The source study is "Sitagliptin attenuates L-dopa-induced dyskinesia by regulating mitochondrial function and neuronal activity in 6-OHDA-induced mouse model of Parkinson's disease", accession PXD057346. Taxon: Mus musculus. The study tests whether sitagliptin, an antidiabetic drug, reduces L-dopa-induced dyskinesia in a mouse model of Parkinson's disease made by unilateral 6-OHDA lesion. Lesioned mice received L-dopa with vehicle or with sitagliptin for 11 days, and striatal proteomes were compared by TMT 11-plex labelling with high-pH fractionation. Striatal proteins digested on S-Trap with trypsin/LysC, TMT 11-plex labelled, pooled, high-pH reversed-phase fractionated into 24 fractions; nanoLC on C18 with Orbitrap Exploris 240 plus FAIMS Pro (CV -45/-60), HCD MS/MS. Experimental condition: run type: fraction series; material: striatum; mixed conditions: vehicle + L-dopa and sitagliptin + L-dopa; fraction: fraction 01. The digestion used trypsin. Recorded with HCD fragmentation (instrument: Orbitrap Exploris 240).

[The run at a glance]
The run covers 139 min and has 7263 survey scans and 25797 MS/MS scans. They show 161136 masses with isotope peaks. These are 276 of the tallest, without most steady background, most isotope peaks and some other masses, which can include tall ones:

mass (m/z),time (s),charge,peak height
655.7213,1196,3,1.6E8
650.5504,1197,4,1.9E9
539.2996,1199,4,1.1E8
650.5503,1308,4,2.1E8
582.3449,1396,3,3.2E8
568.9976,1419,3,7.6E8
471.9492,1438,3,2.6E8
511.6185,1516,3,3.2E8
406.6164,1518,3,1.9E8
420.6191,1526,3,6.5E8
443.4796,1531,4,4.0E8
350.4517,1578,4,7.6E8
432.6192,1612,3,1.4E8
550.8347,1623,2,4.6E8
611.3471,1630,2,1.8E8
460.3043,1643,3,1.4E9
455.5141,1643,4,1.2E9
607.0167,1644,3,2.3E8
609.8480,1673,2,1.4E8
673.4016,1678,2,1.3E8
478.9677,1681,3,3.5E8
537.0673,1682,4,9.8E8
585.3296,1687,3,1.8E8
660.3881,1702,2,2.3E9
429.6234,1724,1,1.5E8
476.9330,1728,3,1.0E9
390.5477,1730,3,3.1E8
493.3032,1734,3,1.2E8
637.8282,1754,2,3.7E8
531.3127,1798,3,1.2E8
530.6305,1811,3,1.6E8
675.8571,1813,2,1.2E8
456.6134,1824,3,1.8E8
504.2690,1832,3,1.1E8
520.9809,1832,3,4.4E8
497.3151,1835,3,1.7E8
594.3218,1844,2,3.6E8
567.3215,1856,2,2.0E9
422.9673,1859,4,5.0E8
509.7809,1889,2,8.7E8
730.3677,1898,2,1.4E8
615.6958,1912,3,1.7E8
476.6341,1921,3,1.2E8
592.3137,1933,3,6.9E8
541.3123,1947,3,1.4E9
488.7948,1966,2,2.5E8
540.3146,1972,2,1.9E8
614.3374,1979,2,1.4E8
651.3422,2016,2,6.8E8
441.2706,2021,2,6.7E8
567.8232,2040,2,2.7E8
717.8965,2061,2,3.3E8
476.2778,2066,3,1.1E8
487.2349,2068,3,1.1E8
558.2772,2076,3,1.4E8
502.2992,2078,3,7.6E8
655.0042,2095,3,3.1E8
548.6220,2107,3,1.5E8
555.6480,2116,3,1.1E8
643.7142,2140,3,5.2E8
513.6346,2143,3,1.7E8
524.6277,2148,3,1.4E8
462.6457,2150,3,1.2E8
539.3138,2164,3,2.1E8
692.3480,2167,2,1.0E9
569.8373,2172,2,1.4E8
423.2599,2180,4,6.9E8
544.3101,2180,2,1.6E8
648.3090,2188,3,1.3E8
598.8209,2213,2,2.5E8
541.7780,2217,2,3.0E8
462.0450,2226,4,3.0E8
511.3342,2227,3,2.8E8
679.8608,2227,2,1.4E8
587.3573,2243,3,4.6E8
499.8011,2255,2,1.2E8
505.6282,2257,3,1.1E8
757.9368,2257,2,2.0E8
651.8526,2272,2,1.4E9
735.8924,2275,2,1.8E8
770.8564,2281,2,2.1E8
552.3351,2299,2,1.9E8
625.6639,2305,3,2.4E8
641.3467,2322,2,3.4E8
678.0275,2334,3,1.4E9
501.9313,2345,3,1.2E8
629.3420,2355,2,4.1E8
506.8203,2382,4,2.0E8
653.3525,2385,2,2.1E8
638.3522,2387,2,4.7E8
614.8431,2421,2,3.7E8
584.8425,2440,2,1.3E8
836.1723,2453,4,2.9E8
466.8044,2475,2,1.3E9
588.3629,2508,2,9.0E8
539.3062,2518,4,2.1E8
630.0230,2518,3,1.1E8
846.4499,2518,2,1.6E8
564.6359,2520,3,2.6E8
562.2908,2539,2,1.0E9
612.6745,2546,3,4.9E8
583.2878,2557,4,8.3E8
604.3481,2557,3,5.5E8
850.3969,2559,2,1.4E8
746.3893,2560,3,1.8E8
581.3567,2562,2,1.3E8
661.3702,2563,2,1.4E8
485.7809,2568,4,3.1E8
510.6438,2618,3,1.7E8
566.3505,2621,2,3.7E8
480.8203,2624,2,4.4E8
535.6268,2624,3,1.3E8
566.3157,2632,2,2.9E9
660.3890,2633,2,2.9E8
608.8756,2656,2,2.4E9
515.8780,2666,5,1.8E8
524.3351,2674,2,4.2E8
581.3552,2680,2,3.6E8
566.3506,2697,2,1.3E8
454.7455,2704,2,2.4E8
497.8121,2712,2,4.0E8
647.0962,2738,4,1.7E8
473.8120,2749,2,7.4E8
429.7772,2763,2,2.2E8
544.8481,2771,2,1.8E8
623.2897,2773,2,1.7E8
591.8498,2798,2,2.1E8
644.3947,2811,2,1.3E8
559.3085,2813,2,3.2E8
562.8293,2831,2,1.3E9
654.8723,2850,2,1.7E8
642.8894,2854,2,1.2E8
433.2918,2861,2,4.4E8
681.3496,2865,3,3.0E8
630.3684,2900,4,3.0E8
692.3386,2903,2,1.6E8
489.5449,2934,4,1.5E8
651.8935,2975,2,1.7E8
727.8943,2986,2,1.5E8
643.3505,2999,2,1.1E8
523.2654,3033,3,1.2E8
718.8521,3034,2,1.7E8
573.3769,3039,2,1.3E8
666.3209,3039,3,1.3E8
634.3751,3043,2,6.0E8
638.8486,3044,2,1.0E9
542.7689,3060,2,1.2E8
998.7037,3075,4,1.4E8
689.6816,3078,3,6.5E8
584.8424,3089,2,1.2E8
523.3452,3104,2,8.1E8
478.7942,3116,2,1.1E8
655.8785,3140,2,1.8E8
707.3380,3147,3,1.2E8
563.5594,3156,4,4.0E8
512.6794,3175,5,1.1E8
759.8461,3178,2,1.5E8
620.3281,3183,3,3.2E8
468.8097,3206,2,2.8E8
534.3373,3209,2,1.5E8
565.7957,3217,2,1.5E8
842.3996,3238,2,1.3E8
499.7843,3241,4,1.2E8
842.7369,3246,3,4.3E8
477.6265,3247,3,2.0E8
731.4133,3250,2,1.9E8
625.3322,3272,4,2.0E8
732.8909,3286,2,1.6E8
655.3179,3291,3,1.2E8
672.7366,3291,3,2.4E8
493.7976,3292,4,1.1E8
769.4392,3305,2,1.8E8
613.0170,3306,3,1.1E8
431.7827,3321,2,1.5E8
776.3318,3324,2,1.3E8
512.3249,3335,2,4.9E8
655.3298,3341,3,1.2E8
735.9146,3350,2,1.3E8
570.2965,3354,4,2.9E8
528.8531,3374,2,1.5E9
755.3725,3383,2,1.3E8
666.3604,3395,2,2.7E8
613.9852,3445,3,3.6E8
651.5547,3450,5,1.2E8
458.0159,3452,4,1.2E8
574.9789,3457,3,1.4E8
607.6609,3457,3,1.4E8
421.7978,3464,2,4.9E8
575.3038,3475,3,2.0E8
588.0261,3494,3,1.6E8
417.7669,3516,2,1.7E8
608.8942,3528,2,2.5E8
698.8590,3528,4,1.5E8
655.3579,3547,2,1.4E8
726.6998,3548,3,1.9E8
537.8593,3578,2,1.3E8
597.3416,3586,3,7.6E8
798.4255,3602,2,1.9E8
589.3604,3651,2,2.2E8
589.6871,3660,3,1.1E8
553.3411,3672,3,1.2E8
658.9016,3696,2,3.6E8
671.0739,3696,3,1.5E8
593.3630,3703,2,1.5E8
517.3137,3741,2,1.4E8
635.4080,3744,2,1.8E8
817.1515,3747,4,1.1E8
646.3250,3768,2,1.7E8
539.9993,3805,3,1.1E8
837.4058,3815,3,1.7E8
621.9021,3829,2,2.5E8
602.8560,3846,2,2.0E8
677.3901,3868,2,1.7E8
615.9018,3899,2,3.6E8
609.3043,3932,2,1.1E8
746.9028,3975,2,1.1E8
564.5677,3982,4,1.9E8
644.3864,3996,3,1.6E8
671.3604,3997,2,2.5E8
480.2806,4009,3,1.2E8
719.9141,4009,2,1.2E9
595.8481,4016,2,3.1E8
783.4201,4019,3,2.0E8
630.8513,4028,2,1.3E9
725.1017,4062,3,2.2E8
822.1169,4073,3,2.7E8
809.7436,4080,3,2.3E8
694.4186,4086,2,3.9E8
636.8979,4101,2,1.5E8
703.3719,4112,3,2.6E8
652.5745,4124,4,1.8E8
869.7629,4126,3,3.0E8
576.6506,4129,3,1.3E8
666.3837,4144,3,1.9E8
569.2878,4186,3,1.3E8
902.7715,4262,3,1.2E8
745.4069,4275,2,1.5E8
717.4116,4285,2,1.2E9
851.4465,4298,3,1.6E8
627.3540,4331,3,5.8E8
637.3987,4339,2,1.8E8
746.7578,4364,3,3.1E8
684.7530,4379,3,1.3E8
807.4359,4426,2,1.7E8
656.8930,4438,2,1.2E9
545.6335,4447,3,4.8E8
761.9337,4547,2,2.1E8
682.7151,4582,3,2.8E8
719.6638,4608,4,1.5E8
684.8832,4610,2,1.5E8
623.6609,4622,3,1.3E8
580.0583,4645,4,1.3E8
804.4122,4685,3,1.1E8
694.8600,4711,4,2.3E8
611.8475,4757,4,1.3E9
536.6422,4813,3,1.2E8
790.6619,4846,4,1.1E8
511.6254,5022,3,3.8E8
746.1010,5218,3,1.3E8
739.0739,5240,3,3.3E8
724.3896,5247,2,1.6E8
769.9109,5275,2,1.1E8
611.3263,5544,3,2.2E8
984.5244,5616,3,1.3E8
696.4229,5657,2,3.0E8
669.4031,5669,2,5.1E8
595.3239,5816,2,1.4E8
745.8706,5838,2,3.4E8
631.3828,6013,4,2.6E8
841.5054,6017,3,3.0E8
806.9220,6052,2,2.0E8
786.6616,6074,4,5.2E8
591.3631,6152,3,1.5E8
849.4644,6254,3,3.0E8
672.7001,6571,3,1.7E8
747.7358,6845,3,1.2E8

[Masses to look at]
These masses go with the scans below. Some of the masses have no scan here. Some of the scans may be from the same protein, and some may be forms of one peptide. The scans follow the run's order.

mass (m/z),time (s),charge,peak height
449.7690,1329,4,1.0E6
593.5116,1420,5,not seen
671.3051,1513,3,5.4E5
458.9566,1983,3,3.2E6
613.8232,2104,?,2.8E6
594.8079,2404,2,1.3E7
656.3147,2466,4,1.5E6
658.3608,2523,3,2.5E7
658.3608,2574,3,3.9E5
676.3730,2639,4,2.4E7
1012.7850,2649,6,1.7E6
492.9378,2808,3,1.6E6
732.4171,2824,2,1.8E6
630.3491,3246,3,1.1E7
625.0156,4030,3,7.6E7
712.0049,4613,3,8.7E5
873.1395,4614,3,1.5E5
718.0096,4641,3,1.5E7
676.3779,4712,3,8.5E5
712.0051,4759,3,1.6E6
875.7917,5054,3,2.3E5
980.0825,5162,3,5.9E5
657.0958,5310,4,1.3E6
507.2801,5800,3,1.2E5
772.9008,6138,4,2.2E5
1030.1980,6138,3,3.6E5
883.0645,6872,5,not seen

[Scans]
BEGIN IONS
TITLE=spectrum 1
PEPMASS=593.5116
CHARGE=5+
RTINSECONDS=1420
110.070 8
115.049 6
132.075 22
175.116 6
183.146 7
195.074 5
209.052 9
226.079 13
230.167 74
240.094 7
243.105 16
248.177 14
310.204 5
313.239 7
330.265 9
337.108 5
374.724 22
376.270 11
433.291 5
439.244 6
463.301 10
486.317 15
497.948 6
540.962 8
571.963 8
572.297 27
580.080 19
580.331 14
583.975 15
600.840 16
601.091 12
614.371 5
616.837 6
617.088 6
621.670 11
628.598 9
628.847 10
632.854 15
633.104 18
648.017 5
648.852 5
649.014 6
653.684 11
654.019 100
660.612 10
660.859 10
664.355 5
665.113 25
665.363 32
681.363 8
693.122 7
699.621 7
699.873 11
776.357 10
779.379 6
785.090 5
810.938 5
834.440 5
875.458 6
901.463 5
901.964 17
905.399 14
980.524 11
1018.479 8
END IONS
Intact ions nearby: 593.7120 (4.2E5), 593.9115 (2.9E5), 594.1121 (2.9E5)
Explained peaks:
* 376.270 = y1 +K(tmt)
* 463.301 = y2 +S
* 310.204 = y3 2+ +R
* 374.724 = y4 2+ +E
* 439.244 = y5 2+ +E
* 497.948 = y8 3+ +K(tmt)QE
* 810.938 = y9 2+ +E
* 540.962 = y9 3+
* 875.458 = y10 2+ +E
* 583.975 = y10 3+
* 621.670 = y11 3+ +L
* 980.524 = y12 2+ +P
* 654.019 = y12 3+
* 243.105 = b2 +NQ
* 226.079 = b2-NH3
* 230.167 = cleaved tag
Rank 1: NQEQM(ox)K(tmt)PLEEK(tmt)QEEERSK(tmt) (prob. 0.99)

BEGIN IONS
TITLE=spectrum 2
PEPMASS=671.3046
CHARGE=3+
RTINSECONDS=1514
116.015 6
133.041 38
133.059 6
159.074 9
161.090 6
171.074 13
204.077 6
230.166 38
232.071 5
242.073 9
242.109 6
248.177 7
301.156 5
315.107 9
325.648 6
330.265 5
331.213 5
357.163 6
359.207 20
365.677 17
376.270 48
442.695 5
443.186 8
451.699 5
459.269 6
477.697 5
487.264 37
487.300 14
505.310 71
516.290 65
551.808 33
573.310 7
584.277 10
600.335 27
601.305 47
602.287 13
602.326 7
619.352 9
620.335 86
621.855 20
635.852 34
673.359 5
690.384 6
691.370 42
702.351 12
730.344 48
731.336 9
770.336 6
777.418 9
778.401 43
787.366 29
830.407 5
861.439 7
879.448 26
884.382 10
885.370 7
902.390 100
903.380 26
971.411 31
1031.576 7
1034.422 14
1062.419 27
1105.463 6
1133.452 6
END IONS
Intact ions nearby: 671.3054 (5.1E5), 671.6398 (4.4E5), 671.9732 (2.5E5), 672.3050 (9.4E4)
Explained peaks:
* 376.270 = y1 +K(tmt)
* 505.310 = y2 +E
* 620.335 = y3 +N(deam)
* 691.370 = y4 +A
* 778.401 = y5 +S
* 879.448 = y6 +T
* 359.207 = b1 +(tmt)-E
* 487.264 = b2 +Q
* 601.305 = b3 +N
* 730.344 = b4 +E
* 787.366 = b5 +G
* 902.390 = b6 +D
* 1062.419 = b7 +C(cam)
* 1133.452 = b8 +A
* 487.300 = y2-H2O
* 602.326 = y3-H2O
* 673.359 = y4-H2O
* 861.439 = y6-H2O
* 584.277 = b3-NH3
* 770.336 = b5-NH3
* 884.382 = b6-H2O
* 885.370 = b6-NH3
* 331.213 = a1
* 459.269 = a2
* 573.310 = a3
* 702.351 = a4
* 1034.422 = a7
* 1105.463 = a8
* 159.074 = SA internal
* 204.077 = C(cam)A-CO internal
* 232.071 = C(cam)A internal
* 133.041 = immonium C(cam)
* 230.166 = cleaved tag
Rank 1: (tmt)-EQNEGDC(cam)ATSAN(deam)EK(tmt) (prob. 0.98)

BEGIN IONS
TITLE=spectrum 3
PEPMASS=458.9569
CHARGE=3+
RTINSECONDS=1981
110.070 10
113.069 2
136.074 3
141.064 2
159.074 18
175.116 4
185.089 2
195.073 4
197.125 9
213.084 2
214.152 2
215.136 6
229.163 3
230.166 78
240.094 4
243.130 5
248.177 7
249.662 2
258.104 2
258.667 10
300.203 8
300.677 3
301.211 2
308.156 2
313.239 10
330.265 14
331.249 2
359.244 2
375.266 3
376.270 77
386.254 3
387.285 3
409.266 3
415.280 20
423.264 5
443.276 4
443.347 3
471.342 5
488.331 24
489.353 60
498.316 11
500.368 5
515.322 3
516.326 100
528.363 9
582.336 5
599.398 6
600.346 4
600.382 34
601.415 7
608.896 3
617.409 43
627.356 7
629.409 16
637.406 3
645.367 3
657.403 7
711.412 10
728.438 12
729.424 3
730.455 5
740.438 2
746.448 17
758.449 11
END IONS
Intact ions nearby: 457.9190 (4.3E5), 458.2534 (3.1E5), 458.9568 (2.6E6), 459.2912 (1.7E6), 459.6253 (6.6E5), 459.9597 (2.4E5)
Explained peaks:
* 376.270 = y1 +K(tmt)
* 489.353 = y2 +L
* 617.409 = y3 +Q
* 746.448 = y4 +E
* 608.896 = y6 2+ +K(tmt)L
* 637.406 = y7 2+ +G
* 159.074 = b2 +TG
* 516.326 = b3 +K(tmt)
* 258.667 = b3 2+
* 629.409 = b4 +L
* 758.449 = b5 +E
* 359.244 = y1-NH3
* 471.342 = y2-H2O
* 599.398 = y3-H2O
* 600.382 = y3-NH3
* 728.438 = y4-H2O
* 729.424 = y4-NH3
* 141.064 = b2-H2O
* 498.316 = b3-H2O
* 249.662 = b3-H2O 2+
* 740.438 = b5-H2O
* 488.331 = a3
* 601.415 = a4
* 730.455 = a5
* 215.136 = LE-CO internal
* 240.094 = EQ-H2O internal
* 243.130 = LE internal
* 258.104 = EQ internal
* 387.285 = GK(tmt)-CO internal
* 415.280 = GK(tmt) internal
* 528.363 = GK(tmt)L internal
* 657.403 = GK(tmt)LE internal
* 230.166 = cleaved tag
Rank 1: TGK(tmt)LEQLK(tmt) (prob. 0.99)

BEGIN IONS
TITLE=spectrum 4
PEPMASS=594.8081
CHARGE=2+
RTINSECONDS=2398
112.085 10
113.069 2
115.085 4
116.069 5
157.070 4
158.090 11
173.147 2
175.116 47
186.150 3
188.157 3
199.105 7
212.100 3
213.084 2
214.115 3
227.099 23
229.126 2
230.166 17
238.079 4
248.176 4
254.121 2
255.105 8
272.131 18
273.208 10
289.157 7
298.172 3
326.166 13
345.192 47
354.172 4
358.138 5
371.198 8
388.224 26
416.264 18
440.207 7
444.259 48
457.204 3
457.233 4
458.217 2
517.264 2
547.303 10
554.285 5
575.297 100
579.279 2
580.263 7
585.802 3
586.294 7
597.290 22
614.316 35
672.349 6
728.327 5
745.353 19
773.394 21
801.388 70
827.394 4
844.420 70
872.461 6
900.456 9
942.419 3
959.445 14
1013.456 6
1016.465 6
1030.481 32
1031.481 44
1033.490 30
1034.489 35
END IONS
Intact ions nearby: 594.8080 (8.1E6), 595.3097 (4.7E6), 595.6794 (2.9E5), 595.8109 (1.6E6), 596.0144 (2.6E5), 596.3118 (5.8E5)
Explained peaks:
* 175.116 = y1 +R
* 289.157 = y2 +N
* 388.224 = y3 +V
* 517.264 = y4 +E
* 614.316 = y5 +P
* 745.353 = y6 +M
* 844.420 = y7 +V
* 345.192 = b1 +(tmt)-D
* 444.259 = b2 +V
* 575.297 = b3 +M
* 672.349 = b4 +P
* 801.388 = b5 +E
* 900.456 = b6 +V
* 158.090 = y1-NH3
* 272.131 = y2-NH3
* 371.198 = y3-NH3
* 597.290 = y5-NH3
* 728.327 = y6-NH3
* 827.394 = y7-NH3
* 416.264 = a2
* 547.303 = a3
* 773.394 = a5
* 872.461 = a6
* 585.802 = precursor-H2O 2+
* 586.294 = precursor-NH3 2+
* 199.105 = PE-CO internal
* 214.115 = VN internal
* 227.099 = PE internal
* 326.166 = PEV internal
* 358.138 = MPE internal
* 440.207 = PEVN internal
* 457.204 = VMPE internal
* 112.085 = immonium R-NH3
* 230.166 = cleaved tag
Rank 1: (tmt)-DVMPEVNR (prob. 0.99)

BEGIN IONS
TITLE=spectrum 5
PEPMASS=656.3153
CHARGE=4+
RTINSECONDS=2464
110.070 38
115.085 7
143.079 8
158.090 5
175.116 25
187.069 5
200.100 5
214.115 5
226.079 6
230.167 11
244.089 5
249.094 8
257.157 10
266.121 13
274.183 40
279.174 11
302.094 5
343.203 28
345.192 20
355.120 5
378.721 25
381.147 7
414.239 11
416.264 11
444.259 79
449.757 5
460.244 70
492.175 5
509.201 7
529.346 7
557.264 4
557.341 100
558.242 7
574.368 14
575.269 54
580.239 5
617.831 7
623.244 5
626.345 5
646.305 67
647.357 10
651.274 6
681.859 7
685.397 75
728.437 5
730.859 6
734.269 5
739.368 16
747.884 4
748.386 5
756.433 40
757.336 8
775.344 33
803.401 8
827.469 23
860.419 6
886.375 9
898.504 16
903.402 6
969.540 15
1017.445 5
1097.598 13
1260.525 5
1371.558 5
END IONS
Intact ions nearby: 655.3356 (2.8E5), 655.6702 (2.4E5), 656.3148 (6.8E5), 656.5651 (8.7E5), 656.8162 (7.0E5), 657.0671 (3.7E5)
Explained peaks:
* 175.116 = y1 +R
* 274.183 = y2 +V
* 460.244 = y4 +GE
* 575.269 = y5 +N(deam)
* 646.305 = y6 +A
* 775.344 = y7 +E
* 903.402 = y8 +Q
* 1017.445 = y9 +N
* 1260.525 = y11 +DQ
* 345.192 = b1 +(tmt)-D
* 444.259 = b2 +V
* 557.341 = b3 +L
* 685.397 = b4 +Q
* 756.433 = b5 +A
* 827.469 = b6 +A
* 898.504 = b7 +A
* 969.540 = b8 +A
* 1097.598 = b9 +Q
* 617.831 = b10 2+ +H
* 681.859 = b11 2+ +Q
* 739.368 = b12 2+ +D
* 803.401 = b13 2+ +Q
* 860.419 = b14 2+ +N
* 158.090 = y1-NH3
* 257.157 = y2-NH3
* 557.264 = y5-H2O
* 558.242 = y5-NH3
* 757.336 = y7-H2O
* 886.375 = y8-NH3
* 1371.558 = y12-NH3
* 730.859 = b12-NH3 2+
* 416.264 = a2
* 529.346 = a3
* 728.437 = a5
* 115.085 = AA-CO internal
* 143.079 = AA internal
* 187.069 = AN(deam) internal
* 200.100 = QA internal
* 214.115 = AAA internal
* 244.089 = QD internal
* 266.121 = QH internal
* 302.094 = N(deam)GE internal
* 381.147 = HQD internal
* 509.201 = QHQD internal
* 110.070 = immonium H
* 230.167 = cleaved tag
Rank 1: (tmt)-DVLQAAAAQHQDQNQEAN(deam)GEVR (prob. 0.99)

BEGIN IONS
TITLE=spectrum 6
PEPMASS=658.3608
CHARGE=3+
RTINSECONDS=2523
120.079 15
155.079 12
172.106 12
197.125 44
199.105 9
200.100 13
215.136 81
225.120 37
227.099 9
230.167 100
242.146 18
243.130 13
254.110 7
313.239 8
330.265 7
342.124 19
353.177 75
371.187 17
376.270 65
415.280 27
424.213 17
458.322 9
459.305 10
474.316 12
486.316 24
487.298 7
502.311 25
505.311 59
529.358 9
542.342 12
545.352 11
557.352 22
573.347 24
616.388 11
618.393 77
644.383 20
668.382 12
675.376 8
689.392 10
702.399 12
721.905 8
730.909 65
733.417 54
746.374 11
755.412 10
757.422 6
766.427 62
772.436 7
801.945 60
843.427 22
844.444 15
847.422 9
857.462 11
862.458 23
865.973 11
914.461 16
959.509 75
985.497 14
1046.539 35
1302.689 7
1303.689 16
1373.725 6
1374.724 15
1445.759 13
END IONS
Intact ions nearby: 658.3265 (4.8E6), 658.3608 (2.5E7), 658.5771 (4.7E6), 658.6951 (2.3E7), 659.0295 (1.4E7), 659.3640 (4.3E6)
Explained peaks:
* 376.270 = y1 +K(tmt)
* 505.311 = y2 +E
* 618.393 = y3 +L
* 733.417 = y4 +D
* 862.458 = y5 +E
* 959.509 = y6 +P
* 1046.539 = y7 +S
* 702.399 = y8 2+ +K(tmt)
* 730.909 = y9 2+ +G
* 766.427 = y10 2+ +A
* 801.945 = y11 2+ +A
* 865.973 = y12 2+ +Q
* 243.130 = b2 +EL
* 371.187 = b3 +Q
* 487.298 = y2-H2O
* 844.444 = y5-H2O
* 721.905 = y9-H2O 2+
* 757.422 = y10-H2O 2+
* 857.462 = y12-NH3 2+
* 225.120 = b2-H2O
* 353.177 = b3-H2O
* 424.213 = b4-H2O
* 215.136 = a2
* 172.106 = QA-CO internal
* 199.105 = PE-CO internal
* 200.100 = QA internal
* 227.099 = PE internal
* 242.146 = LQ internal
* 342.124 = PED internal
* 415.280 = GK(tmt) internal
* 486.316 = AGK(tmt) internal
* 502.311 = GK(tmt)S internal
* 542.342 = K(tmt)SP internal
* 557.352 = AAGK(tmt) internal
* 573.347 = AGK(tmt)S internal
* 230.167 = cleaved tag
Rank 1: ELQAAGK(tmt)SPEDLEK(tmt) (prob. 0.99)

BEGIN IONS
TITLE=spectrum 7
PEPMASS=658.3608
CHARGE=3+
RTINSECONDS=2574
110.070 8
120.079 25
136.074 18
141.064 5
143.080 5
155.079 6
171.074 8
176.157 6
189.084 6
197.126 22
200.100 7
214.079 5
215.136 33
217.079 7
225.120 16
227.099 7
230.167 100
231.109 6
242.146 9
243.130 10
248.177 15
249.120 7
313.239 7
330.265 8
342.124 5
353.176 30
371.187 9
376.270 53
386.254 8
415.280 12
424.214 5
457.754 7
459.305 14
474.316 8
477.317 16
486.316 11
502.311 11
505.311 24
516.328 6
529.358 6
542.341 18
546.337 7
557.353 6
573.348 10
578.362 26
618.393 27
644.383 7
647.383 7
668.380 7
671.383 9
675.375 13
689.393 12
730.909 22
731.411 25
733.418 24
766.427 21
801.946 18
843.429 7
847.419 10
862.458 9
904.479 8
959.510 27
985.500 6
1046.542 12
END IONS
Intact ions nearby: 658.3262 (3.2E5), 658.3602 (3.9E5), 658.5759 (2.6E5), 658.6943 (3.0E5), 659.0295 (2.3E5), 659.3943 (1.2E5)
The same precursor as scan 6. Shared peaks include that scan's y3, y4, y5, y6, y7, y9 2+, y10 2+ and y11 2+.
Explained peaks:
* 376.270 = y1 +K(tmt)
* 505.311 = y2 +E
* 618.393 = y3 +L
* 733.418 = y4 +D
* 862.458 = y5 +E
* 959.510 = y6 +P
* 1046.542 = y7 +S
* 730.909 = y9 2+ +GK(tmt)
* 766.427 = y10 2+ +A
* 801.946 = y11 2+ +A
* 243.130 = b2 +EL
* 371.187 = b3 +Q
* 225.120 = b2-H2O
* 353.176 = b3-H2O
* 424.214 = b4-H2O
* 215.136 = a2
* 200.100 = AAG internal
* 342.124 = PED internal
* 486.316 = AGK(tmt) internal
* 502.311 = GK(tmt)S internal
* 542.341 = K(tmt)SP internal
* 557.353 = AAGK(tmt) internal
* 573.348 = AGK(tmt)S internal
* 671.383 = K(tmt)SPE internal
* 230.167 = cleaved tag
* 731.411 = y9 2+ M+1
Rank 1: ELQAAGK(tmt)SPEDLEK(tmt) (prob. 0.99)

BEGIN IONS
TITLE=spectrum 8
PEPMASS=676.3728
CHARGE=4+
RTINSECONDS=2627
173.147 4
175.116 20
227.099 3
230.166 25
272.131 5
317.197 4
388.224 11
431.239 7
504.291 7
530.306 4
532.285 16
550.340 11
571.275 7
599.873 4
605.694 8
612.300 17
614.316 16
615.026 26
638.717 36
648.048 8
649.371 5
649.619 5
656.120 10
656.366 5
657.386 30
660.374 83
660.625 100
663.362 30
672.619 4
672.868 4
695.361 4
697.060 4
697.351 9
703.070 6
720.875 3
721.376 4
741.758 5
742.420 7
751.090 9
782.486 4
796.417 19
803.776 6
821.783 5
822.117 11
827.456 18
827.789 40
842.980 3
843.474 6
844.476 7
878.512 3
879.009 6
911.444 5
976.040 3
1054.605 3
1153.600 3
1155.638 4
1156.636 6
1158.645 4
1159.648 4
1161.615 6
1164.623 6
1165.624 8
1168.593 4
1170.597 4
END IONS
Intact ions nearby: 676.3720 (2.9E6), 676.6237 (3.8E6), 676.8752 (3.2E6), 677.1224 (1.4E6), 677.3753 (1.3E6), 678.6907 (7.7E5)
Compared with scan 4, the neutral mass is about 1513.86 Da heavier. Recurring here: scan 4's y1, y3 and y5.
Explained peaks:
* 175.116 = y1 +R
* 388.224 = y3 +VN
* 614.316 = y5 +PE
* 695.361 = y10 2+
* 317.197 = b1 +(tmt)-S
* 431.239 = b2 +N
* 532.285 = b3 +T
* 742.420 = b5 +PI
* 550.340 = b6 2+ +K(tmt)
* 599.873 = b7 2+ +V
* 657.386 = b8 2+ +D
* 615.026 = b11 3+ +GK(tmt)D
* 648.048 = b12 3+ +V
* 697.060 = b13 3+ +M(ox)
* 272.131 = y2-NH3
* 697.351 = y6-CH4SO
* 796.417 = y7-CH4SO
* 911.444 = y8-CH4SO
* 663.362 = y10-CH4SO 2+
* 504.291 = a3
* 660.374 = precursor-CH4SO 4+
* 530.306 = DGK(tmt) internal
* 782.486 = PIK(tmt)VD internal
* 230.166 = cleaved tag
* 660.625 = precursor-CH4SO 4+ M+1
Rank 1: (tmt)-SNTPIK(tmt)VDGK(tmt)DVM(ox)PEVNR (prob. 0.99)

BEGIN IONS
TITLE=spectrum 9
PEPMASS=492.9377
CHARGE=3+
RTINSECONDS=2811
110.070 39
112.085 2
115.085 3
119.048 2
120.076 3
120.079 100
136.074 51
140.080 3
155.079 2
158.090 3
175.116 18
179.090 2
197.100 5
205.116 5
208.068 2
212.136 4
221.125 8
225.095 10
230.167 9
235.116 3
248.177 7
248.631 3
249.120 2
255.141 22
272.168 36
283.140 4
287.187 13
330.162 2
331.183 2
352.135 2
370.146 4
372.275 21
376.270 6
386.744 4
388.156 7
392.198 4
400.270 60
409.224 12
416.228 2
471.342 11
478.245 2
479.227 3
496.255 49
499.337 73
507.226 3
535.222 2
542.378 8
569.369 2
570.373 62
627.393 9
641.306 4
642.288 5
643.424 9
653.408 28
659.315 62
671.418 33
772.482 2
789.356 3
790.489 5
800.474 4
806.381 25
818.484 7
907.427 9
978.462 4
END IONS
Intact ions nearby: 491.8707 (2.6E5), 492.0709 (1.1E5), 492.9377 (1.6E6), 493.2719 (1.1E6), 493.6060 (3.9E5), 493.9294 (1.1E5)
Explained peaks:
* 175.116 = y1 +R
* 272.168 = y2 +P
* 409.224 = y3 +H
* 205.116 = y3 2+
* 496.255 = y4 +S
* 248.631 = y4 2+
* 659.315 = y5 +Y
* 330.162 = y5 2+
* 806.381 = y6 +F
* 907.427 = y7 +T
* 978.462 = y8 +A
* 287.187 = b1 +(tmt)-G
* 400.270 = b2 +I
* 499.337 = b3 +V
* 570.373 = b4 +A
* 671.418 = b5 +T
* 818.484 = b6 +F
* 158.090 = y1-NH3
* 255.141 = y2-NH3
* 392.198 = y3-NH3
* 478.245 = y4-H2O
* 479.227 = y4-NH3
* 641.306 = y5-H2O
* 642.288 = y5-NH3
* 789.356 = y6-NH3
* 653.408 = b5-H2O
* 800.474 = b6-H2O
* 372.275 = a2
* 471.342 = a3
* 542.378 = a4
* 643.424 = a5
* 790.489 = a6
* 197.100 = SH-CO internal
* 221.125 = TF-CO internal
* 225.095 = SH internal
* 235.116 = HP internal
* 249.120 = TF internal
* 370.146 = YSH-H2O internal
* 388.156 = YSH internal
* 535.222 = FYSH internal
* 110.070 = immonium H
* 112.085 = immonium R-NH3
* 120.079 = immonium F
* 136.074 = immonium Y
* 230.167 = cleaved tag
Rank 1: (tmt)-GIVATFYSHPR (prob. 0.99)

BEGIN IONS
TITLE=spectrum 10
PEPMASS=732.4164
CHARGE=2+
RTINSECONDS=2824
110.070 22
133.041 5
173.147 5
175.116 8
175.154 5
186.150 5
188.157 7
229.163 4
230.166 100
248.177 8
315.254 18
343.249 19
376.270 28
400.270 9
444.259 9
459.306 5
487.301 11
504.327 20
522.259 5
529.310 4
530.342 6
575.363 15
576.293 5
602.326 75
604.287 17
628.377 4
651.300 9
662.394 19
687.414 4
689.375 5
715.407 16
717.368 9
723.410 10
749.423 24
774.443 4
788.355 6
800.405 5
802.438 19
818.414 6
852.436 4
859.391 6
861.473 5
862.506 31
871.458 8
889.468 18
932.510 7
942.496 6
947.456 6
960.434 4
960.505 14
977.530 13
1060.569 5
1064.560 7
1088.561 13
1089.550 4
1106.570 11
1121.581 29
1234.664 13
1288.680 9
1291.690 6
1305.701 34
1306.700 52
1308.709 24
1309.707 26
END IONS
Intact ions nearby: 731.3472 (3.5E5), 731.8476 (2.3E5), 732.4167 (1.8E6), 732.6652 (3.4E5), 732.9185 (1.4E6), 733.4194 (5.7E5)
Explained peaks:
* 376.270 = y1 +K(tmt)
* 504.327 = y2 +Q
* 575.363 = y3 +A
* 662.394 = y4 +S
* 749.423 = y5 +S
* 862.506 = y6 +L
* 977.530 = y7 +D
* 1064.560 = y8 +S
* 1121.581 = y9 +G
* 343.249 = b1 +(tmt)-L
* 400.270 = b2 +G
* 487.301 = b3 +S
* 602.326 = b4 +D
* 715.407 = b5 +L
* 802.438 = b6 +S
* 889.468 = b7 +S
* 960.505 = b8 +A
* 1088.561 = b9 +Q
* 871.458 = b7-H2O
* 942.496 = b8-H2O
* 315.254 = a1
* 459.306 = a3
* 687.414 = a5
* 774.443 = a6
* 861.473 = a7
* 932.510 = a8
* 1060.569 = a9
* 723.410 = precursor-H2O 2+
* 230.166 = cleaved tag
Rank 1: (tmt)-LGSDLSSAQK(tmt) (prob. 0.99)

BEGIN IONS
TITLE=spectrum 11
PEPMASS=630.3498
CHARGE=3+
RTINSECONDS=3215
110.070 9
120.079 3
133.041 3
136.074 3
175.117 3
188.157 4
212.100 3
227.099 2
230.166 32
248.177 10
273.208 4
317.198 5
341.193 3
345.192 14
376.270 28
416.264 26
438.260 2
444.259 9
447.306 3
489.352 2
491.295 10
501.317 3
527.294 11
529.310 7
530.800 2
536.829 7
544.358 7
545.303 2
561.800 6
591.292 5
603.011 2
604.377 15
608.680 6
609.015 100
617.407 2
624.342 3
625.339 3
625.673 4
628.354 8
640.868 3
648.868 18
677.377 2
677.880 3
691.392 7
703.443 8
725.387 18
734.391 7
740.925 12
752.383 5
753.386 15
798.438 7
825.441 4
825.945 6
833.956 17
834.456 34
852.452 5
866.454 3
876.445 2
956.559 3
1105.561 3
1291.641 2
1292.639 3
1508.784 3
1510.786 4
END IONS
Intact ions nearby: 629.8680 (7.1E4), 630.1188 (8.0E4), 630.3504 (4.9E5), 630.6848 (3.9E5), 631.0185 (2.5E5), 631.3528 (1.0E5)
Explained peaks:
* 376.270 = y1 +K(tmt)
* 491.295 = y2 +D
* 604.377 = y3 +L
* 703.443 = y4 +V
* 536.829 = y7 2+ +VNR
* 345.192 = b1 +(tmt)-D
* 444.259 = b2 +V
* 591.292 = b3 +M(ox)
* 956.559 = y6-NH3
* 640.868 = y9-H2O 2+
* 527.294 = b3-CH4SO
* 753.386 = b5-CH4SO
* 852.452 = b6-CH4SO
* 317.198 = a1
* 416.264 = a2
* 609.015 = precursor-CH4SO 3+
* 624.342 = precursor-H2O 3+
* 230.166 = cleaved tag
Rank 1: (tmt)-DVM(ox)PEVNRVLDK(tmt) (prob. 0.99)

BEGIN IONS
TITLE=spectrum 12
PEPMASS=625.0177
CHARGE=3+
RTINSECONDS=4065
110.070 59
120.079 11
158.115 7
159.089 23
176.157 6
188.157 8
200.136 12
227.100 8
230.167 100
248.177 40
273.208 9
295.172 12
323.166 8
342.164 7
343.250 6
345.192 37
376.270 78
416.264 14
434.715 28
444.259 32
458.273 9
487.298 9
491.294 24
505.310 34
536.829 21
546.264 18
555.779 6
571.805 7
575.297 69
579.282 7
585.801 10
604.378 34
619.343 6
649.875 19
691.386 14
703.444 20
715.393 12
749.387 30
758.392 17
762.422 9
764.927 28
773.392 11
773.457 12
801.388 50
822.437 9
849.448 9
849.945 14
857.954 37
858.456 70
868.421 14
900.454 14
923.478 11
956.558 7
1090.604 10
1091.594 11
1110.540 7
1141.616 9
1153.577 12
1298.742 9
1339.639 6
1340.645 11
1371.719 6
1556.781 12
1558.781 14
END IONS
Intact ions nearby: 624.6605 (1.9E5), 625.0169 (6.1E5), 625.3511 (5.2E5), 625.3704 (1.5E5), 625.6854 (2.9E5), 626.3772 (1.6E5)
Against scan 11, this peptide measures about 16.00 Da lighter. Shared peaks include scan 11's b1, b2, y1, y2, y3, y4 and y7 2+. Moved by the same mass: scan 11's b3 to 575.297.
Explained peaks:
* 376.270 = y1 +K(tmt)
* 491.294 = y2 +D
* 604.378 = y3 +L
* 703.444 = y4 +V
* 487.298 = y6 2+ +NR
* 536.829 = y7 2+ +V
* 1298.742 = y9 +PE
* 649.875 = y9 2+
* 715.393 = y10 2+ +M
* 764.927 = y11 2+ +V
* 345.192 = b1 +(tmt)-D
* 444.259 = b2 +V
* 575.297 = b3 +M
* 801.388 = b5 +PE
* 900.454 = b6 +V
* 585.801 = b8 2+ +NR
* 749.387 = b11 2+ +VLD
* 956.558 = y6-NH3
* 1153.577 = b8-NH3
* 416.264 = a2
* 773.392 = a5
* 619.343 = precursor-NH3 3+
* 227.100 = PE internal
* 230.167 = cleaved tag
Rank 1: (tmt)-DVMPEVNRVLDK(tmt) (prob. 0.99)

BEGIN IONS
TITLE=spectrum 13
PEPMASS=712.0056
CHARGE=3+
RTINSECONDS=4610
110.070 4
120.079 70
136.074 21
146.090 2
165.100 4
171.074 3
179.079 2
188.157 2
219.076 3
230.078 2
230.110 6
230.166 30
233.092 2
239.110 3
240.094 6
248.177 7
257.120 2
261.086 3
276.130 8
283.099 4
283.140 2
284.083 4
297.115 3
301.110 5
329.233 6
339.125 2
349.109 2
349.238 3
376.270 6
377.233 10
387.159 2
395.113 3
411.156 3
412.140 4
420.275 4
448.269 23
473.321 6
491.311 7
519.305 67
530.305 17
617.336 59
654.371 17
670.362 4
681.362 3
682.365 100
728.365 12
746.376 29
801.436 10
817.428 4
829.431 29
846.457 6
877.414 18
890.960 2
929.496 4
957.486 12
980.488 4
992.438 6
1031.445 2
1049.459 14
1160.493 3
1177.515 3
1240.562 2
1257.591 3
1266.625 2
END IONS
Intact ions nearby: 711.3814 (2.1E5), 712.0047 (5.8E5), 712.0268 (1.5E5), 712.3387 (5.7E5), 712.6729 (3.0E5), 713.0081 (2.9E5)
Explained peaks:
* 376.270 = y1 +K(tmt)
* 530.305 = y3 +N(-nh3)G
* 617.336 = y4 +S
* 746.376 = y5 +E
* 877.414 = y6 +M
* 992.438 = y7 +D
* 1049.459 = y8 +G
* 1177.515 = y9 +Q
* 377.233 = b1 +(tmt)-F
* 448.269 = b2 +A
* 519.305 = b3 +A
* 682.365 = b4 +Y
* 829.431 = b5 +F
* 957.486 = b6 +Q
* 1257.591 = b9 +QGD
* 728.365 = y5-H2O
* 1031.445 = y8-H2O
* 1160.493 = y9-NH3
* 1240.562 = b9-NH3
* 349.238 = a1
* 420.275 = a2
* 491.311 = a3
* 654.371 = a4
* 801.436 = a5
* 929.496 = a6
* 233.092 = ME-CO internal
* 257.120 = QQ internal
* 261.086 = ME internal
* 276.130 = FQ internal
* 301.110 = QGD internal
* 120.079 = immonium F
* 136.074 = immonium Y
* 230.166 = cleaved tag
Rank 1: (tmt)-FAAYFQQGDMESN(-nh3)GK(tmt) (prob. 0.75)

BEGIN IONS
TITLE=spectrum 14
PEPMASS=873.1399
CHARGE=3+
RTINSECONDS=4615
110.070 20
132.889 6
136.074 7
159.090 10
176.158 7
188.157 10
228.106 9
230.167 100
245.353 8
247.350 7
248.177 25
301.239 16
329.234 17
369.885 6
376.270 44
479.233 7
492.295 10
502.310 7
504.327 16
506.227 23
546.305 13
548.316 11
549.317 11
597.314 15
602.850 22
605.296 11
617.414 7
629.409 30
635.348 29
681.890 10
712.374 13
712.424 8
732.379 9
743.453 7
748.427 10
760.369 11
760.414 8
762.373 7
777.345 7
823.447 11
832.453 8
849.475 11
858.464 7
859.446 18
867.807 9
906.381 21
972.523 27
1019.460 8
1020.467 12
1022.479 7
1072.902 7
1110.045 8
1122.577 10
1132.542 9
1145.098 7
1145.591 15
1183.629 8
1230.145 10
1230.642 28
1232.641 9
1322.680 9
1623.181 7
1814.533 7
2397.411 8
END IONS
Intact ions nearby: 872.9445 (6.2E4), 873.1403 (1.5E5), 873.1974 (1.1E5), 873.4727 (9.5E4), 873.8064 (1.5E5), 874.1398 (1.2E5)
Explained peaks:
* 376.270 = y1 +K(tmt)
* 548.316 = y3 +GD
* 635.348 = y4 +S
* 748.427 = y5 +I
* 849.475 = y6 +T
* 823.447 = y13 2+
* 1145.098 = y18 2+
* 329.234 = b1 +(tmt)-V
* 492.295 = b2 +Y
* 549.317 = b3 +G
* 712.374 = b4 +Y
* 859.446 = b5 +F
* 972.523 = b6 +L
* 1183.629 = b8 +PN
* 832.453 = y6-NH3
* 1322.680 = b9-NH3
* 301.239 = a1
* 136.074 = immonium Y
* 230.167 = cleaved tag
* 1145.591 = y18 2+ M+1
Rank 1: (tmt)-VYGYFLPNRQSTITISGDK(tmt) (prob. 0.99)

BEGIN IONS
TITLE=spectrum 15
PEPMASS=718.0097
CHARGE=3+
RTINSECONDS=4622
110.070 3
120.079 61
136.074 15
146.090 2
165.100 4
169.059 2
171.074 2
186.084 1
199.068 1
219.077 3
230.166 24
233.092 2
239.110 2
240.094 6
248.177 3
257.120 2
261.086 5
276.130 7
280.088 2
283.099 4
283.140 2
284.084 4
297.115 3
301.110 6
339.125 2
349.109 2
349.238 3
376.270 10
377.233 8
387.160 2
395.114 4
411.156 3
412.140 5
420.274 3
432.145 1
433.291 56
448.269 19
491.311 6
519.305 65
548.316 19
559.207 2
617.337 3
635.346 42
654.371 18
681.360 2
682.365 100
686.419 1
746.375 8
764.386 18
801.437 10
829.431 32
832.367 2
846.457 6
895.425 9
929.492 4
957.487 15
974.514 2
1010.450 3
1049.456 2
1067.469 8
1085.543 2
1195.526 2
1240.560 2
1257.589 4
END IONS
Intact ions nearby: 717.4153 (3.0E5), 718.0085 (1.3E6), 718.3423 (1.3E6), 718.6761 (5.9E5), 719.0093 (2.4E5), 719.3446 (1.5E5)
Explained peaks:
* 376.270 = y1 +K(tmt)
* 433.291 = y2 +G
* 548.316 = y3 +N(deam)
* 635.346 = y4 +S
* 764.386 = y5 +E
* 895.425 = y6 +M
* 1010.450 = y7 +D
* 1067.469 = y8 +G
* 1195.526 = y9 +Q
* 377.233 = b1 +(tmt)-F
* 448.269 = b2 +A
* 519.305 = b3 +A
* 682.365 = b4 +Y
* 829.431 = b5 +F
* 957.487 = b6 +Q
* 1085.543 = b7 +Q
* 1257.589 = b9 +GD
* 617.337 = y4-H2O
* 746.375 = y5-H2O
* 1049.456 = y8-H2O
* 1240.560 = b9-NH3
* 349.238 = a1
* 420.274 = a2
* 491.311 = a3
* 654.371 = a4
* 801.437 = a5
* 929.492 = a6
* 186.084 = QG internal
* 233.092 = ME-CO internal
* 257.120 = QQ internal
* 261.086 = ME internal
* 276.130 = FQ internal
* 301.110 = QGD internal
* 432.145 = QGDM internal
* 120.079 = immonium F
* 136.074 = immonium Y
* 230.166 = cleaved tag
Rank 1: (tmt)-FAAYFQQGDMESN(deam)GK(tmt) (prob. 0.99)

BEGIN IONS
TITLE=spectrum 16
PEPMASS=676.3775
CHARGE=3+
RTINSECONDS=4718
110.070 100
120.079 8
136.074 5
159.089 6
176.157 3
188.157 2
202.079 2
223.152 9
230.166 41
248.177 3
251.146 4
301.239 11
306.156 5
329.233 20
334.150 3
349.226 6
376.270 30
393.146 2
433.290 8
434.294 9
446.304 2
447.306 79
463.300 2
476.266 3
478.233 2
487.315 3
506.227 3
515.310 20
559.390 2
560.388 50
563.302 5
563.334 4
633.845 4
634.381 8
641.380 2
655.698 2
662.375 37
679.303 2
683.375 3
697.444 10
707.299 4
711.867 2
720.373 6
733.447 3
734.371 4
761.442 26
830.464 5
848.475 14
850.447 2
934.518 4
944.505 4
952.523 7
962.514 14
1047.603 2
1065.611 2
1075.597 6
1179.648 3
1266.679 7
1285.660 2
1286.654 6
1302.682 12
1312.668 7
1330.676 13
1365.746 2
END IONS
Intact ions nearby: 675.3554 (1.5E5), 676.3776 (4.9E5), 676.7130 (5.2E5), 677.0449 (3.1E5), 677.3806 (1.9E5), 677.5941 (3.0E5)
Explained peaks:
* 376.270 = y1 +K(tmt)
* 447.306 = y2 +A
* 560.388 = y3 +I
* 697.444 = y4 +H
* 349.226 = y4 2+
* 952.523 = y7 +DGT(-h2o)
* 1065.611 = y8 +I
* 1179.648 = y9 +N
* 1266.679 = y10 +S
* 633.845 = y10 2+
* 1365.746 = y11 +V
* 683.375 = y11 2+
* 329.233 = b1 +(tmt)-V
* 515.310 = b2 +W
* 662.375 = b3 +F
* 761.442 = b4 +V
* 848.475 = b5 +S
* 962.514 = b6 +N
* 1075.597 = b7 +I
* 1330.676 = b10 +DGT(-h2o)
* 734.371 = b11 2+ +H
* 934.518 = y7-H2O
* 1047.603 = y8-H2O
* 830.464 = b5-H2O
* 944.505 = b6-H2O
* 1312.668 = b10-H2O
* 301.239 = a1
* 487.315 = a2
* 634.381 = a3
* 733.447 = a4
* 1302.682 = a10
* 202.079 = SN internal
* 223.152 = HI-CO internal
* 251.146 = HI internal
* 306.156 = WF-CO internal
* 334.150 = WF internal
* 393.146 = DGT(-h2o)H internal
* 110.070 = immonium H
* 120.079 = immonium F
* 159.089 = immonium W
* 230.166 = cleaved tag
Rank 1: (tmt)-VWFVSNIDGT(-h2o)HIAK(tmt) (prob. 0.55); or (tmt)-VWFVSNID(-h2o)GTHIAK(tmt) (prob. 0.30)

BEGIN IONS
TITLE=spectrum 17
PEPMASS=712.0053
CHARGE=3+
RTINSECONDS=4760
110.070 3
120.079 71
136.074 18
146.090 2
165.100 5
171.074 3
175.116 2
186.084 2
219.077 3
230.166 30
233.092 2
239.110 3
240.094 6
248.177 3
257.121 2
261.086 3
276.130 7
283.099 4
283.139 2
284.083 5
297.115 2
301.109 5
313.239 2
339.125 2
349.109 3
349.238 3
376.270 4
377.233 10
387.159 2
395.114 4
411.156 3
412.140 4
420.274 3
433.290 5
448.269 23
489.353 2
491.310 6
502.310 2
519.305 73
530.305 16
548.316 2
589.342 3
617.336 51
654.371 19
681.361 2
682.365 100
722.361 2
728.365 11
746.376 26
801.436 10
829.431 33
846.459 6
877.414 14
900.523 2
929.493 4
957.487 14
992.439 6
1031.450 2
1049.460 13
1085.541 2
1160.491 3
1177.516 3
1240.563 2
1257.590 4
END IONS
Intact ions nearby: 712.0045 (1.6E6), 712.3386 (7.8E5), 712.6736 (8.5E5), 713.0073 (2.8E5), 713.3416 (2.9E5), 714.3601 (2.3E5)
Relative to scan 15, the neutral mass is about 18.01 Da lighter. Recurring here: that scan's b3, b4, b5, b6, b7, b9, y1 and y2. Shifted by that mass: scan 15's y3 to 530.305, y4 to 617.336, y5 to 746.376, y6 to 877.414, y7 to 992.439.
Explained peaks:
* 376.270 = y1 +K(tmt)
* 433.290 = y2 +G
* 530.305 = y3 +N(-nh3)
* 617.336 = y4 +S
* 746.376 = y5 +E
* 877.414 = y6 +M
* 992.439 = y7 +D
* 1049.460 = y8 +G
* 1177.516 = y9 +Q
* 377.233 = b1 +(tmt)-F
* 448.269 = b2 +A
* 519.305 = b3 +A
* 682.365 = b4 +Y
* 829.431 = b5 +F
* 957.487 = b6 +Q
* 1085.541 = b7 +Q
* 1257.590 = b9 +GD
* 728.365 = y5-H2O
* 1031.450 = y8-H2O
* 1160.491 = y9-NH3
* 1240.563 = b9-NH3
* 349.238 = a1
* 420.274 = a2
* 491.310 = a3
* 654.371 = a4
* 801.436 = a5
* 929.493 = a6
* 186.084 = QG internal
* 233.092 = ME-CO internal
* 257.121 = QQ internal
* 261.086 = ME internal
* 276.130 = FQ internal
* 301.109 = QGD internal
* 120.079 = immonium F
* 136.074 = immonium Y
* 230.166 = cleaved tag
Rank 1: (tmt)-FAAYFQQGDMESN(-nh3)GK(tmt) (prob. 0.75)

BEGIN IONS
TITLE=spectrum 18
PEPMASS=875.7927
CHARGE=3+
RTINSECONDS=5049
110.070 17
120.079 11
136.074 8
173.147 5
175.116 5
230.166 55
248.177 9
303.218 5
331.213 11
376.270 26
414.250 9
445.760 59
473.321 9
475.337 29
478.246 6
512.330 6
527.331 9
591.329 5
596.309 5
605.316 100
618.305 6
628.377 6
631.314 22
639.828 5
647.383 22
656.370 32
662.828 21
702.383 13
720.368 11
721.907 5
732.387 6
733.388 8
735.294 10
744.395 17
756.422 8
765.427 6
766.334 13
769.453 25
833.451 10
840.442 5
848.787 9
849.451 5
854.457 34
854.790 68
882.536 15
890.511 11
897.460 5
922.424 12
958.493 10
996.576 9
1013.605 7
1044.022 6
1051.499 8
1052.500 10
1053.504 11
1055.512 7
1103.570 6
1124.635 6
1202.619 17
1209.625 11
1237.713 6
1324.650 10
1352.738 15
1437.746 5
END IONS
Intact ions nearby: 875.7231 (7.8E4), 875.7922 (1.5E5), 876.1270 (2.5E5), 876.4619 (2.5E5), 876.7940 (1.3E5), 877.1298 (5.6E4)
Explained peaks:
* 376.270 = y1 +K(tmt)
* 475.337 = y2 +V
* 647.383 = y4 +GD
* 890.511 = y6 +SR
* 445.760 = y6 2+
* 1209.625 = y9 +GFD
* 605.316 = y9 2+
* 1324.650 = y10 +D
* 662.828 = y10 2+
* 331.213 = b1 +(tmt)-T
* 478.246 = b2 +M(ox)
* 591.329 = b3 +L
* 720.368 = b4 +E
* 833.451 = b5 +L
* 596.309 = y9-H2O 2+
* 414.250 = b2-CH4SO
* 527.331 = b3-CH4SO
* 656.370 = b4-CH4SO
* 769.453 = b5-CH4SO
* 882.536 = b6-CH4SO
* 996.576 = b7-CH4SO
* 1124.635 = b8-CH4SO
* 1237.713 = b9-CH4SO
* 1352.738 = b10-CH4SO
* 303.218 = a1
* 854.457 = precursor-CH4SO 3+
* 120.079 = immonium F
* 230.166 = cleaved tag
* 854.790 = precursor-CH4SO 3+ M+1
Rank 1: (tmt)-TM(ox)LELLNQLDGFDSRGDVK(tmt) (prob. 0.99)

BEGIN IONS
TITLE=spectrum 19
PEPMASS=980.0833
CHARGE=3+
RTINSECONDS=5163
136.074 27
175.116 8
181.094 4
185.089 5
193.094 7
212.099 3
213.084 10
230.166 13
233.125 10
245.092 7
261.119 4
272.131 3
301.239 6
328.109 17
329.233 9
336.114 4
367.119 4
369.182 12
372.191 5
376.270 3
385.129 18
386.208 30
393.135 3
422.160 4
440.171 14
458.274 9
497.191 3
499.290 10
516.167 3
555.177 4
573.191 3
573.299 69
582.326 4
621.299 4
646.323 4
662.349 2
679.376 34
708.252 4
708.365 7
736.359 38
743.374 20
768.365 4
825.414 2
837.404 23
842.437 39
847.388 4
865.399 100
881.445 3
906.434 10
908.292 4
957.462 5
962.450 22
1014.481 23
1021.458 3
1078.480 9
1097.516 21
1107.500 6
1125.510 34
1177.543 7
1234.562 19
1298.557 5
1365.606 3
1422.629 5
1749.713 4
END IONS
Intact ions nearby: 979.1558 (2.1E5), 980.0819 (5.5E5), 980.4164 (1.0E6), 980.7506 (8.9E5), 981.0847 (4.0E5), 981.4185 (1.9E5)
Explained peaks:
* 175.116 = y1 +R
* 386.208 = y3 +PN
* 499.290 = y4 +L
* 646.323 = y5 +M(ox)
* 743.374 = y6 +P
* 372.191 = y6 2+
* 906.434 = y7 +Y
* 1021.458 = y8 +D
* 1078.480 = y9 +G
* 1298.557 = y11 +GY
* 329.233 = b1 +(tmt)-V
* 458.274 = b2 +E
* 573.299 = b3 +D
* 736.359 = b4 +Y
* 865.399 = b5 +E
* 962.450 = b6 +P
* 1125.510 = b7 +Y
* 272.131 = y2-NH3
* 369.182 = y3-NH3
* 582.326 = y5-CH4SO
* 679.376 = y6-CH4SO
* 842.437 = y7-CH4SO
* 957.462 = y8-CH4SO
* 1014.481 = y9-CH4SO
* 1177.543 = y10-CH4SO
* 1234.562 = y11-CH4SO
* 1365.606 = y12-CH4SO
* 1422.629 = y13-CH4SO
* 1749.713 = y16-CH4SO
* 847.388 = b5-H2O
* 1107.500 = b7-H2O
* 301.239 = a1
* 708.365 = a4
* 837.404 = a5
* 1097.516 = a7
* 185.089 = PD-CO internal
* 212.099 = PN internal
* 213.084 = PD internal
* 233.125 = PY-CO internal
* 245.092 = PM(ox) internal
* 261.119 = PY internal
* 328.109 = PDD internal
* 336.114 = YGD internal
* 385.129 = PDDG internal
* 393.135 = GYGD internal
* 516.167 = PDDGM internal
* 573.191 = PDDGMG internal
* 136.074 = immonium Y
* 230.166 = cleaved tag
Rank 1: (tmt)-VEDYEPYPDDGMGYGDYPM(ox)LPNR (prob. 0.99)

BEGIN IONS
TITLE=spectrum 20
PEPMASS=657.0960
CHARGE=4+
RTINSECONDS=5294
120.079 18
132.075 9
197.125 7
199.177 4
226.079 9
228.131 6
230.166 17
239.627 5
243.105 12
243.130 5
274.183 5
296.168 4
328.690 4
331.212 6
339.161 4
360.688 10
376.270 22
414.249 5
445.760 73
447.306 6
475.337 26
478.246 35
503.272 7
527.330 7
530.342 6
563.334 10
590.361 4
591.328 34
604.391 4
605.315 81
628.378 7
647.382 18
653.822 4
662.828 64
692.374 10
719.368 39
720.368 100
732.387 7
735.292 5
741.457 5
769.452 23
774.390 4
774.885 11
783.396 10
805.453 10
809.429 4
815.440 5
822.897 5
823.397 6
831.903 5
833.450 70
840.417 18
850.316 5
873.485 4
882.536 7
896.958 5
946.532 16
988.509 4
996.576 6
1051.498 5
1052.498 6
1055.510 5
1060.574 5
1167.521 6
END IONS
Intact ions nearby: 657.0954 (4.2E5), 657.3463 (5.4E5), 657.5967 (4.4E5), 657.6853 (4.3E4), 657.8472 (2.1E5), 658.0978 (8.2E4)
The same neutral mass as scan 18, at another charge, but 4 min later. Recurring here: that scan's b4, b5, y1, y2, y4, y6 2+, y9 2+ and y10 2+.
Explained peaks:
* 376.270 = y1 +K(tmt)
* 475.337 = y2 +V
* 590.361 = y3 +D
* 647.382 = y4 +G
* 445.760 = y6 2+ +SR
* 503.272 = y7 2+ +D
* 605.315 = y9 2+ +GF
* 662.828 = y10 2+ +D
* 719.368 = y11 2+ +L
* 783.396 = y12 2+ +Q
* 840.417 = y13 2+ +N
* 896.958 = y14 2+ +L
* 331.212 = b1 +(tmt)-T
* 478.246 = b2 +M(ox)
* 591.328 = b3 +L
* 720.368 = b4 +E
* 833.450 = b5 +L
* 946.532 = b6 +L
* 1060.574 = b7 +N
* 873.485 = y6-NH3
* 988.509 = y7-NH3
* 653.822 = y10-H2O 2+
* 774.390 = y12-H2O 2+
* 774.885 = y12-NH3 2+
* 831.903 = y13-NH3 2+
* 414.249 = b2-CH4SO
* 527.330 = b3-CH4SO
* 769.452 = b5-CH4SO
* 815.440 = b5-H2O
* 882.536 = b6-CH4SO
* 996.576 = b7-CH4SO
* 563.334 = a3
* 692.374 = a4
* 805.453 = a5
* 228.131 = LN internal
* 243.105 = NQ internal
* 243.130 = LE internal
* 120.079 = immonium F
* 230.166 = cleaved tag
Rank 1: (tmt)-TM(ox)LELLNQLDGFDSRGDVK(tmt) (prob. 0.99)

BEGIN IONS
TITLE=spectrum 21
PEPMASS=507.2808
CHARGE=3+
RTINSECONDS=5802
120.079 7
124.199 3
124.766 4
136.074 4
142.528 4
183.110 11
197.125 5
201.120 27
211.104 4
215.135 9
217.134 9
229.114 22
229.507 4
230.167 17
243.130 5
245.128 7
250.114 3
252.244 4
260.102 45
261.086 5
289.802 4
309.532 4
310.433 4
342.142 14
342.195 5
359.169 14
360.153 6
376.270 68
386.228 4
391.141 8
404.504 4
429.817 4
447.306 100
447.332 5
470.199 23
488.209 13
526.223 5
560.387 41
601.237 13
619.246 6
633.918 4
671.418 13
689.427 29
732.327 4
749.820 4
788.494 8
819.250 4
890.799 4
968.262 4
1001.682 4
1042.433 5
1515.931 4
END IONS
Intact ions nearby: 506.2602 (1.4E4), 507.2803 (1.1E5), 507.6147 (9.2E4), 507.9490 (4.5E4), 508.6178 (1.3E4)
Explained peaks:
* 376.270 = y1 +K(tmt)
* 447.306 = y2 +A
* 560.387 = y3 +L
* 689.427 = y4 +E
* 788.494 = y5 +V
* 229.114 = b2 +EV
* 360.153 = b3 +M
* 488.209 = b4 +Q
* 619.246 = b5 +M
* 732.327 = b6 +L
* 671.418 = y4-H2O
* 211.104 = b2-H2O
* 342.142 = b3-H2O
* 470.199 = b4-H2O
* 601.237 = b5-H2O
* 201.120 = a2
* 215.135 = EL-CO internal
* 217.134 = ML-CO internal
* 243.130 = EL internal
* 245.128 = ML internal
* 260.102 = MQ internal
* 342.195 = LVE internal
* 359.169 = VMQ internal
* 391.141 = MQM internal
* 230.167 = cleaved tag
Rank 1: EVMQMLVELAK(tmt) (prob. 0.99)

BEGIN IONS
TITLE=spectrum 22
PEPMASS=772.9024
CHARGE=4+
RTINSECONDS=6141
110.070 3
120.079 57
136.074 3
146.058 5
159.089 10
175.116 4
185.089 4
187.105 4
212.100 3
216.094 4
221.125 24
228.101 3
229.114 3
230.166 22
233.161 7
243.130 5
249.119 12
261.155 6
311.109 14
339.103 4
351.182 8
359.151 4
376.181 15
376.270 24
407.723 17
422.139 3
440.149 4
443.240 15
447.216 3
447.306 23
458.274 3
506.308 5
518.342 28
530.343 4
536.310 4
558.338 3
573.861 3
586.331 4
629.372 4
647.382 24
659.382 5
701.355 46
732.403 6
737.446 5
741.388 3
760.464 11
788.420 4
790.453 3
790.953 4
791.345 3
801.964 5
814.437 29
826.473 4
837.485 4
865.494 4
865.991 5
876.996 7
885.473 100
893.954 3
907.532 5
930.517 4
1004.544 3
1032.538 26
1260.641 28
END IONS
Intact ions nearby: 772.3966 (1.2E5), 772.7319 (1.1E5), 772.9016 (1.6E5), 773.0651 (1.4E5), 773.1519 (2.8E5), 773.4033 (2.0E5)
Explained peaks:
* 376.270 = y1 +K(tmt)
* 447.306 = y2 +A
* 518.342 = y3 +A
* 647.382 = y4 +E
* 760.464 = y5 +L
* 907.532 = y6 +F
* 790.453 = y9 2+ +K(tmt)EW
* 249.119 = b2 +TF
* 629.372 = y4-H2O
* 791.345 = b7-H2O
* 221.125 = a2
* 359.151 = TQE internal
* 530.343 = TAK(tmt) internal
* 558.338 = AK(tmt)E internal
* 659.382 = ETAK(tmt) internal
* 120.079 = immonium F
* 159.089 = immonium W
* 230.166 = cleaved tag
* 790.953 = y9 2+ M+1
Rank 1: TFTTQETITNAETAK(tmt)EWFLEAAK(tmt) (prob. 0.90)

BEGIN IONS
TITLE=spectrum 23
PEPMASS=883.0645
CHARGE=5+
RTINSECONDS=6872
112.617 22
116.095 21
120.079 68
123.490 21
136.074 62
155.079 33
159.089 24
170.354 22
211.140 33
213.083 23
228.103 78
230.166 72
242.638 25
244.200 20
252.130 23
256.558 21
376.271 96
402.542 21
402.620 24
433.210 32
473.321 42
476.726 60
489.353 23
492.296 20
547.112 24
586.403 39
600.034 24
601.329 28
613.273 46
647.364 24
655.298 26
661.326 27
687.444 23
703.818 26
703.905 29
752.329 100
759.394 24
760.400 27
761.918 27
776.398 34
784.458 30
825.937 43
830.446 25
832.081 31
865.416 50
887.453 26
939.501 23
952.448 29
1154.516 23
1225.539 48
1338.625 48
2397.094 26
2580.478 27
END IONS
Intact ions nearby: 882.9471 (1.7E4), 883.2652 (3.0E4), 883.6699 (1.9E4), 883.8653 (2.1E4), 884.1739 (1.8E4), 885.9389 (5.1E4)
Explained peaks:
* 376.271 = y1 +K(tmt)
* 647.364 = y7 2+
* 703.905 = y8 2+ +L
* 825.937 = y10 2+ +ED
* 939.501 = y12 2+ +VQ
* 601.329 = b3 +(tmt)-ELE
* 759.394 = b5 +GT
* 887.453 = b6 +Q
* 230.166 = cleaved tag
Rank 1: (tmt)-ELEGTQQTLQTIK(tmt)SELEM(ox)VQEDLSETQK(tmt)DK(tmt) (prob. 0.90)

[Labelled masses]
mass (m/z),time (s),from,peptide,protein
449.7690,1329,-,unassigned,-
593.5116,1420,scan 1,NQEQM(ox)K(tmt)PLEEK(tmt)QEEERSK(tmt),Psmc1
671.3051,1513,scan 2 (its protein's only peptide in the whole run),(tmt)-EQNEGDC(cam)ATSAN(deam)EK(tmt),Mrpl10 (rests on one peptide)
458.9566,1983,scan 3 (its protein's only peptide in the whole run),TGK(tmt)LEQLK(tmt),Ppip5k1 (rests on one peptide)
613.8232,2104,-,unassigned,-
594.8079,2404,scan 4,(tmt)-DVMPEVNR,Gpi
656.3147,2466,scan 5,(tmt)-DVLQAAAAQHQDQNQEAN(deam)GEVR,Golga3
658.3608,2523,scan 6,ELQAAGK(tmt)SPEDLEK(tmt),Gpi
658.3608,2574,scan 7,ELQAAGK(tmt)SPEDLEK(tmt),Gpi
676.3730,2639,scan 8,(tmt)-SNTPIK(tmt)VDGK(tmt)DVM(ox)PEVNR,Gpi
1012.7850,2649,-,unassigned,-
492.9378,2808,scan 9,(tmt)-GIVATFYSHPR,Gpld1
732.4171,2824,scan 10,(tmt)-LGSDLSSAQK(tmt),a variant or close relative of Golga3
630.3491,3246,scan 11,(tmt)-DVM(ox)PEVNRVLDK(tmt),Gpi
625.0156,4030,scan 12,(tmt)-DVMPEVNRVLDK(tmt),Gpi
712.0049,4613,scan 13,(tmt)-FAAYFQQGDMESN(-nh3)GK(tmt) (uncertain),"Gpi, if the peptide is right"
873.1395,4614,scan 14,(tmt)-VYGYFLPNRQSTITISGDK(tmt),Gpld1
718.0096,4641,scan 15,(tmt)-FAAYFQQGDMESN(deam)GK(tmt),Gpi
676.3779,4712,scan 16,(tmt)-VWFVSNIDGT(-h2o)HIAK(tmt) (site uncertain),Gpi
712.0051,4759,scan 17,(tmt)-FAAYFQQGDMESN(-nh3)GK(tmt) (uncertain),"Gpi, if the peptide is right"
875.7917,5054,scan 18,(tmt)-TM(ox)LELLNQLDGFDSRGDVK(tmt),Psmc1
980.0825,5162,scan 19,(tmt)-VEDYEPYPDDGMGYGDYPM(ox)LPNR,Ndufb8
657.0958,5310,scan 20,(tmt)-TM(ox)LELLNQLDGFDSRGDVK(tmt),Psmc1
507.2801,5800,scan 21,EVMQMLVELAK(tmt),Gpi
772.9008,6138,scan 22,TFTTQETITNAETAK(tmt)EWFLEAAK(tmt),Gpi
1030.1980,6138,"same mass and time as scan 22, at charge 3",TFTTQETITNAETAK(tmt)EWFLEAAK(tmt),Gpi
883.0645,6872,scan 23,(tmt)-ELEGTQQTLQTIK(tmt)SELEM(ox)VQEDLSETQK(tmt)DK(tmt),Golga3

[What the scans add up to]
- Scans 1, 18 and 20: 2 peptides of 26S proteasome regulatory subunit 4 (Psmc1, P62192). These scans cover residues 81-98 and 308-326 of its 440 residues.
- Scans 4, 6, 7, 8, 11, 12, 15, 16, 21 and 22: 8 peptides of Glucose-6-phosphate isomerase (Gpi, P06745). These scans cover residues 63-73, 107-128, 181-194, 212-234, 348-362 and 448-461 of its 558 residues. Scans 13 and 17 may belong here too.
- Scans 5, 10 and 23: 3 peptides of Golgin subfamily A member 3 (Golga3, P55937) or of its close relatives.
- Scans 9 and 14: 2 peptides of Phosphatidylinositol-glycan-specific phospholipase D (Gpld1, O70362). These scans cover residues 540-550 and 620-638 of its 837 residues.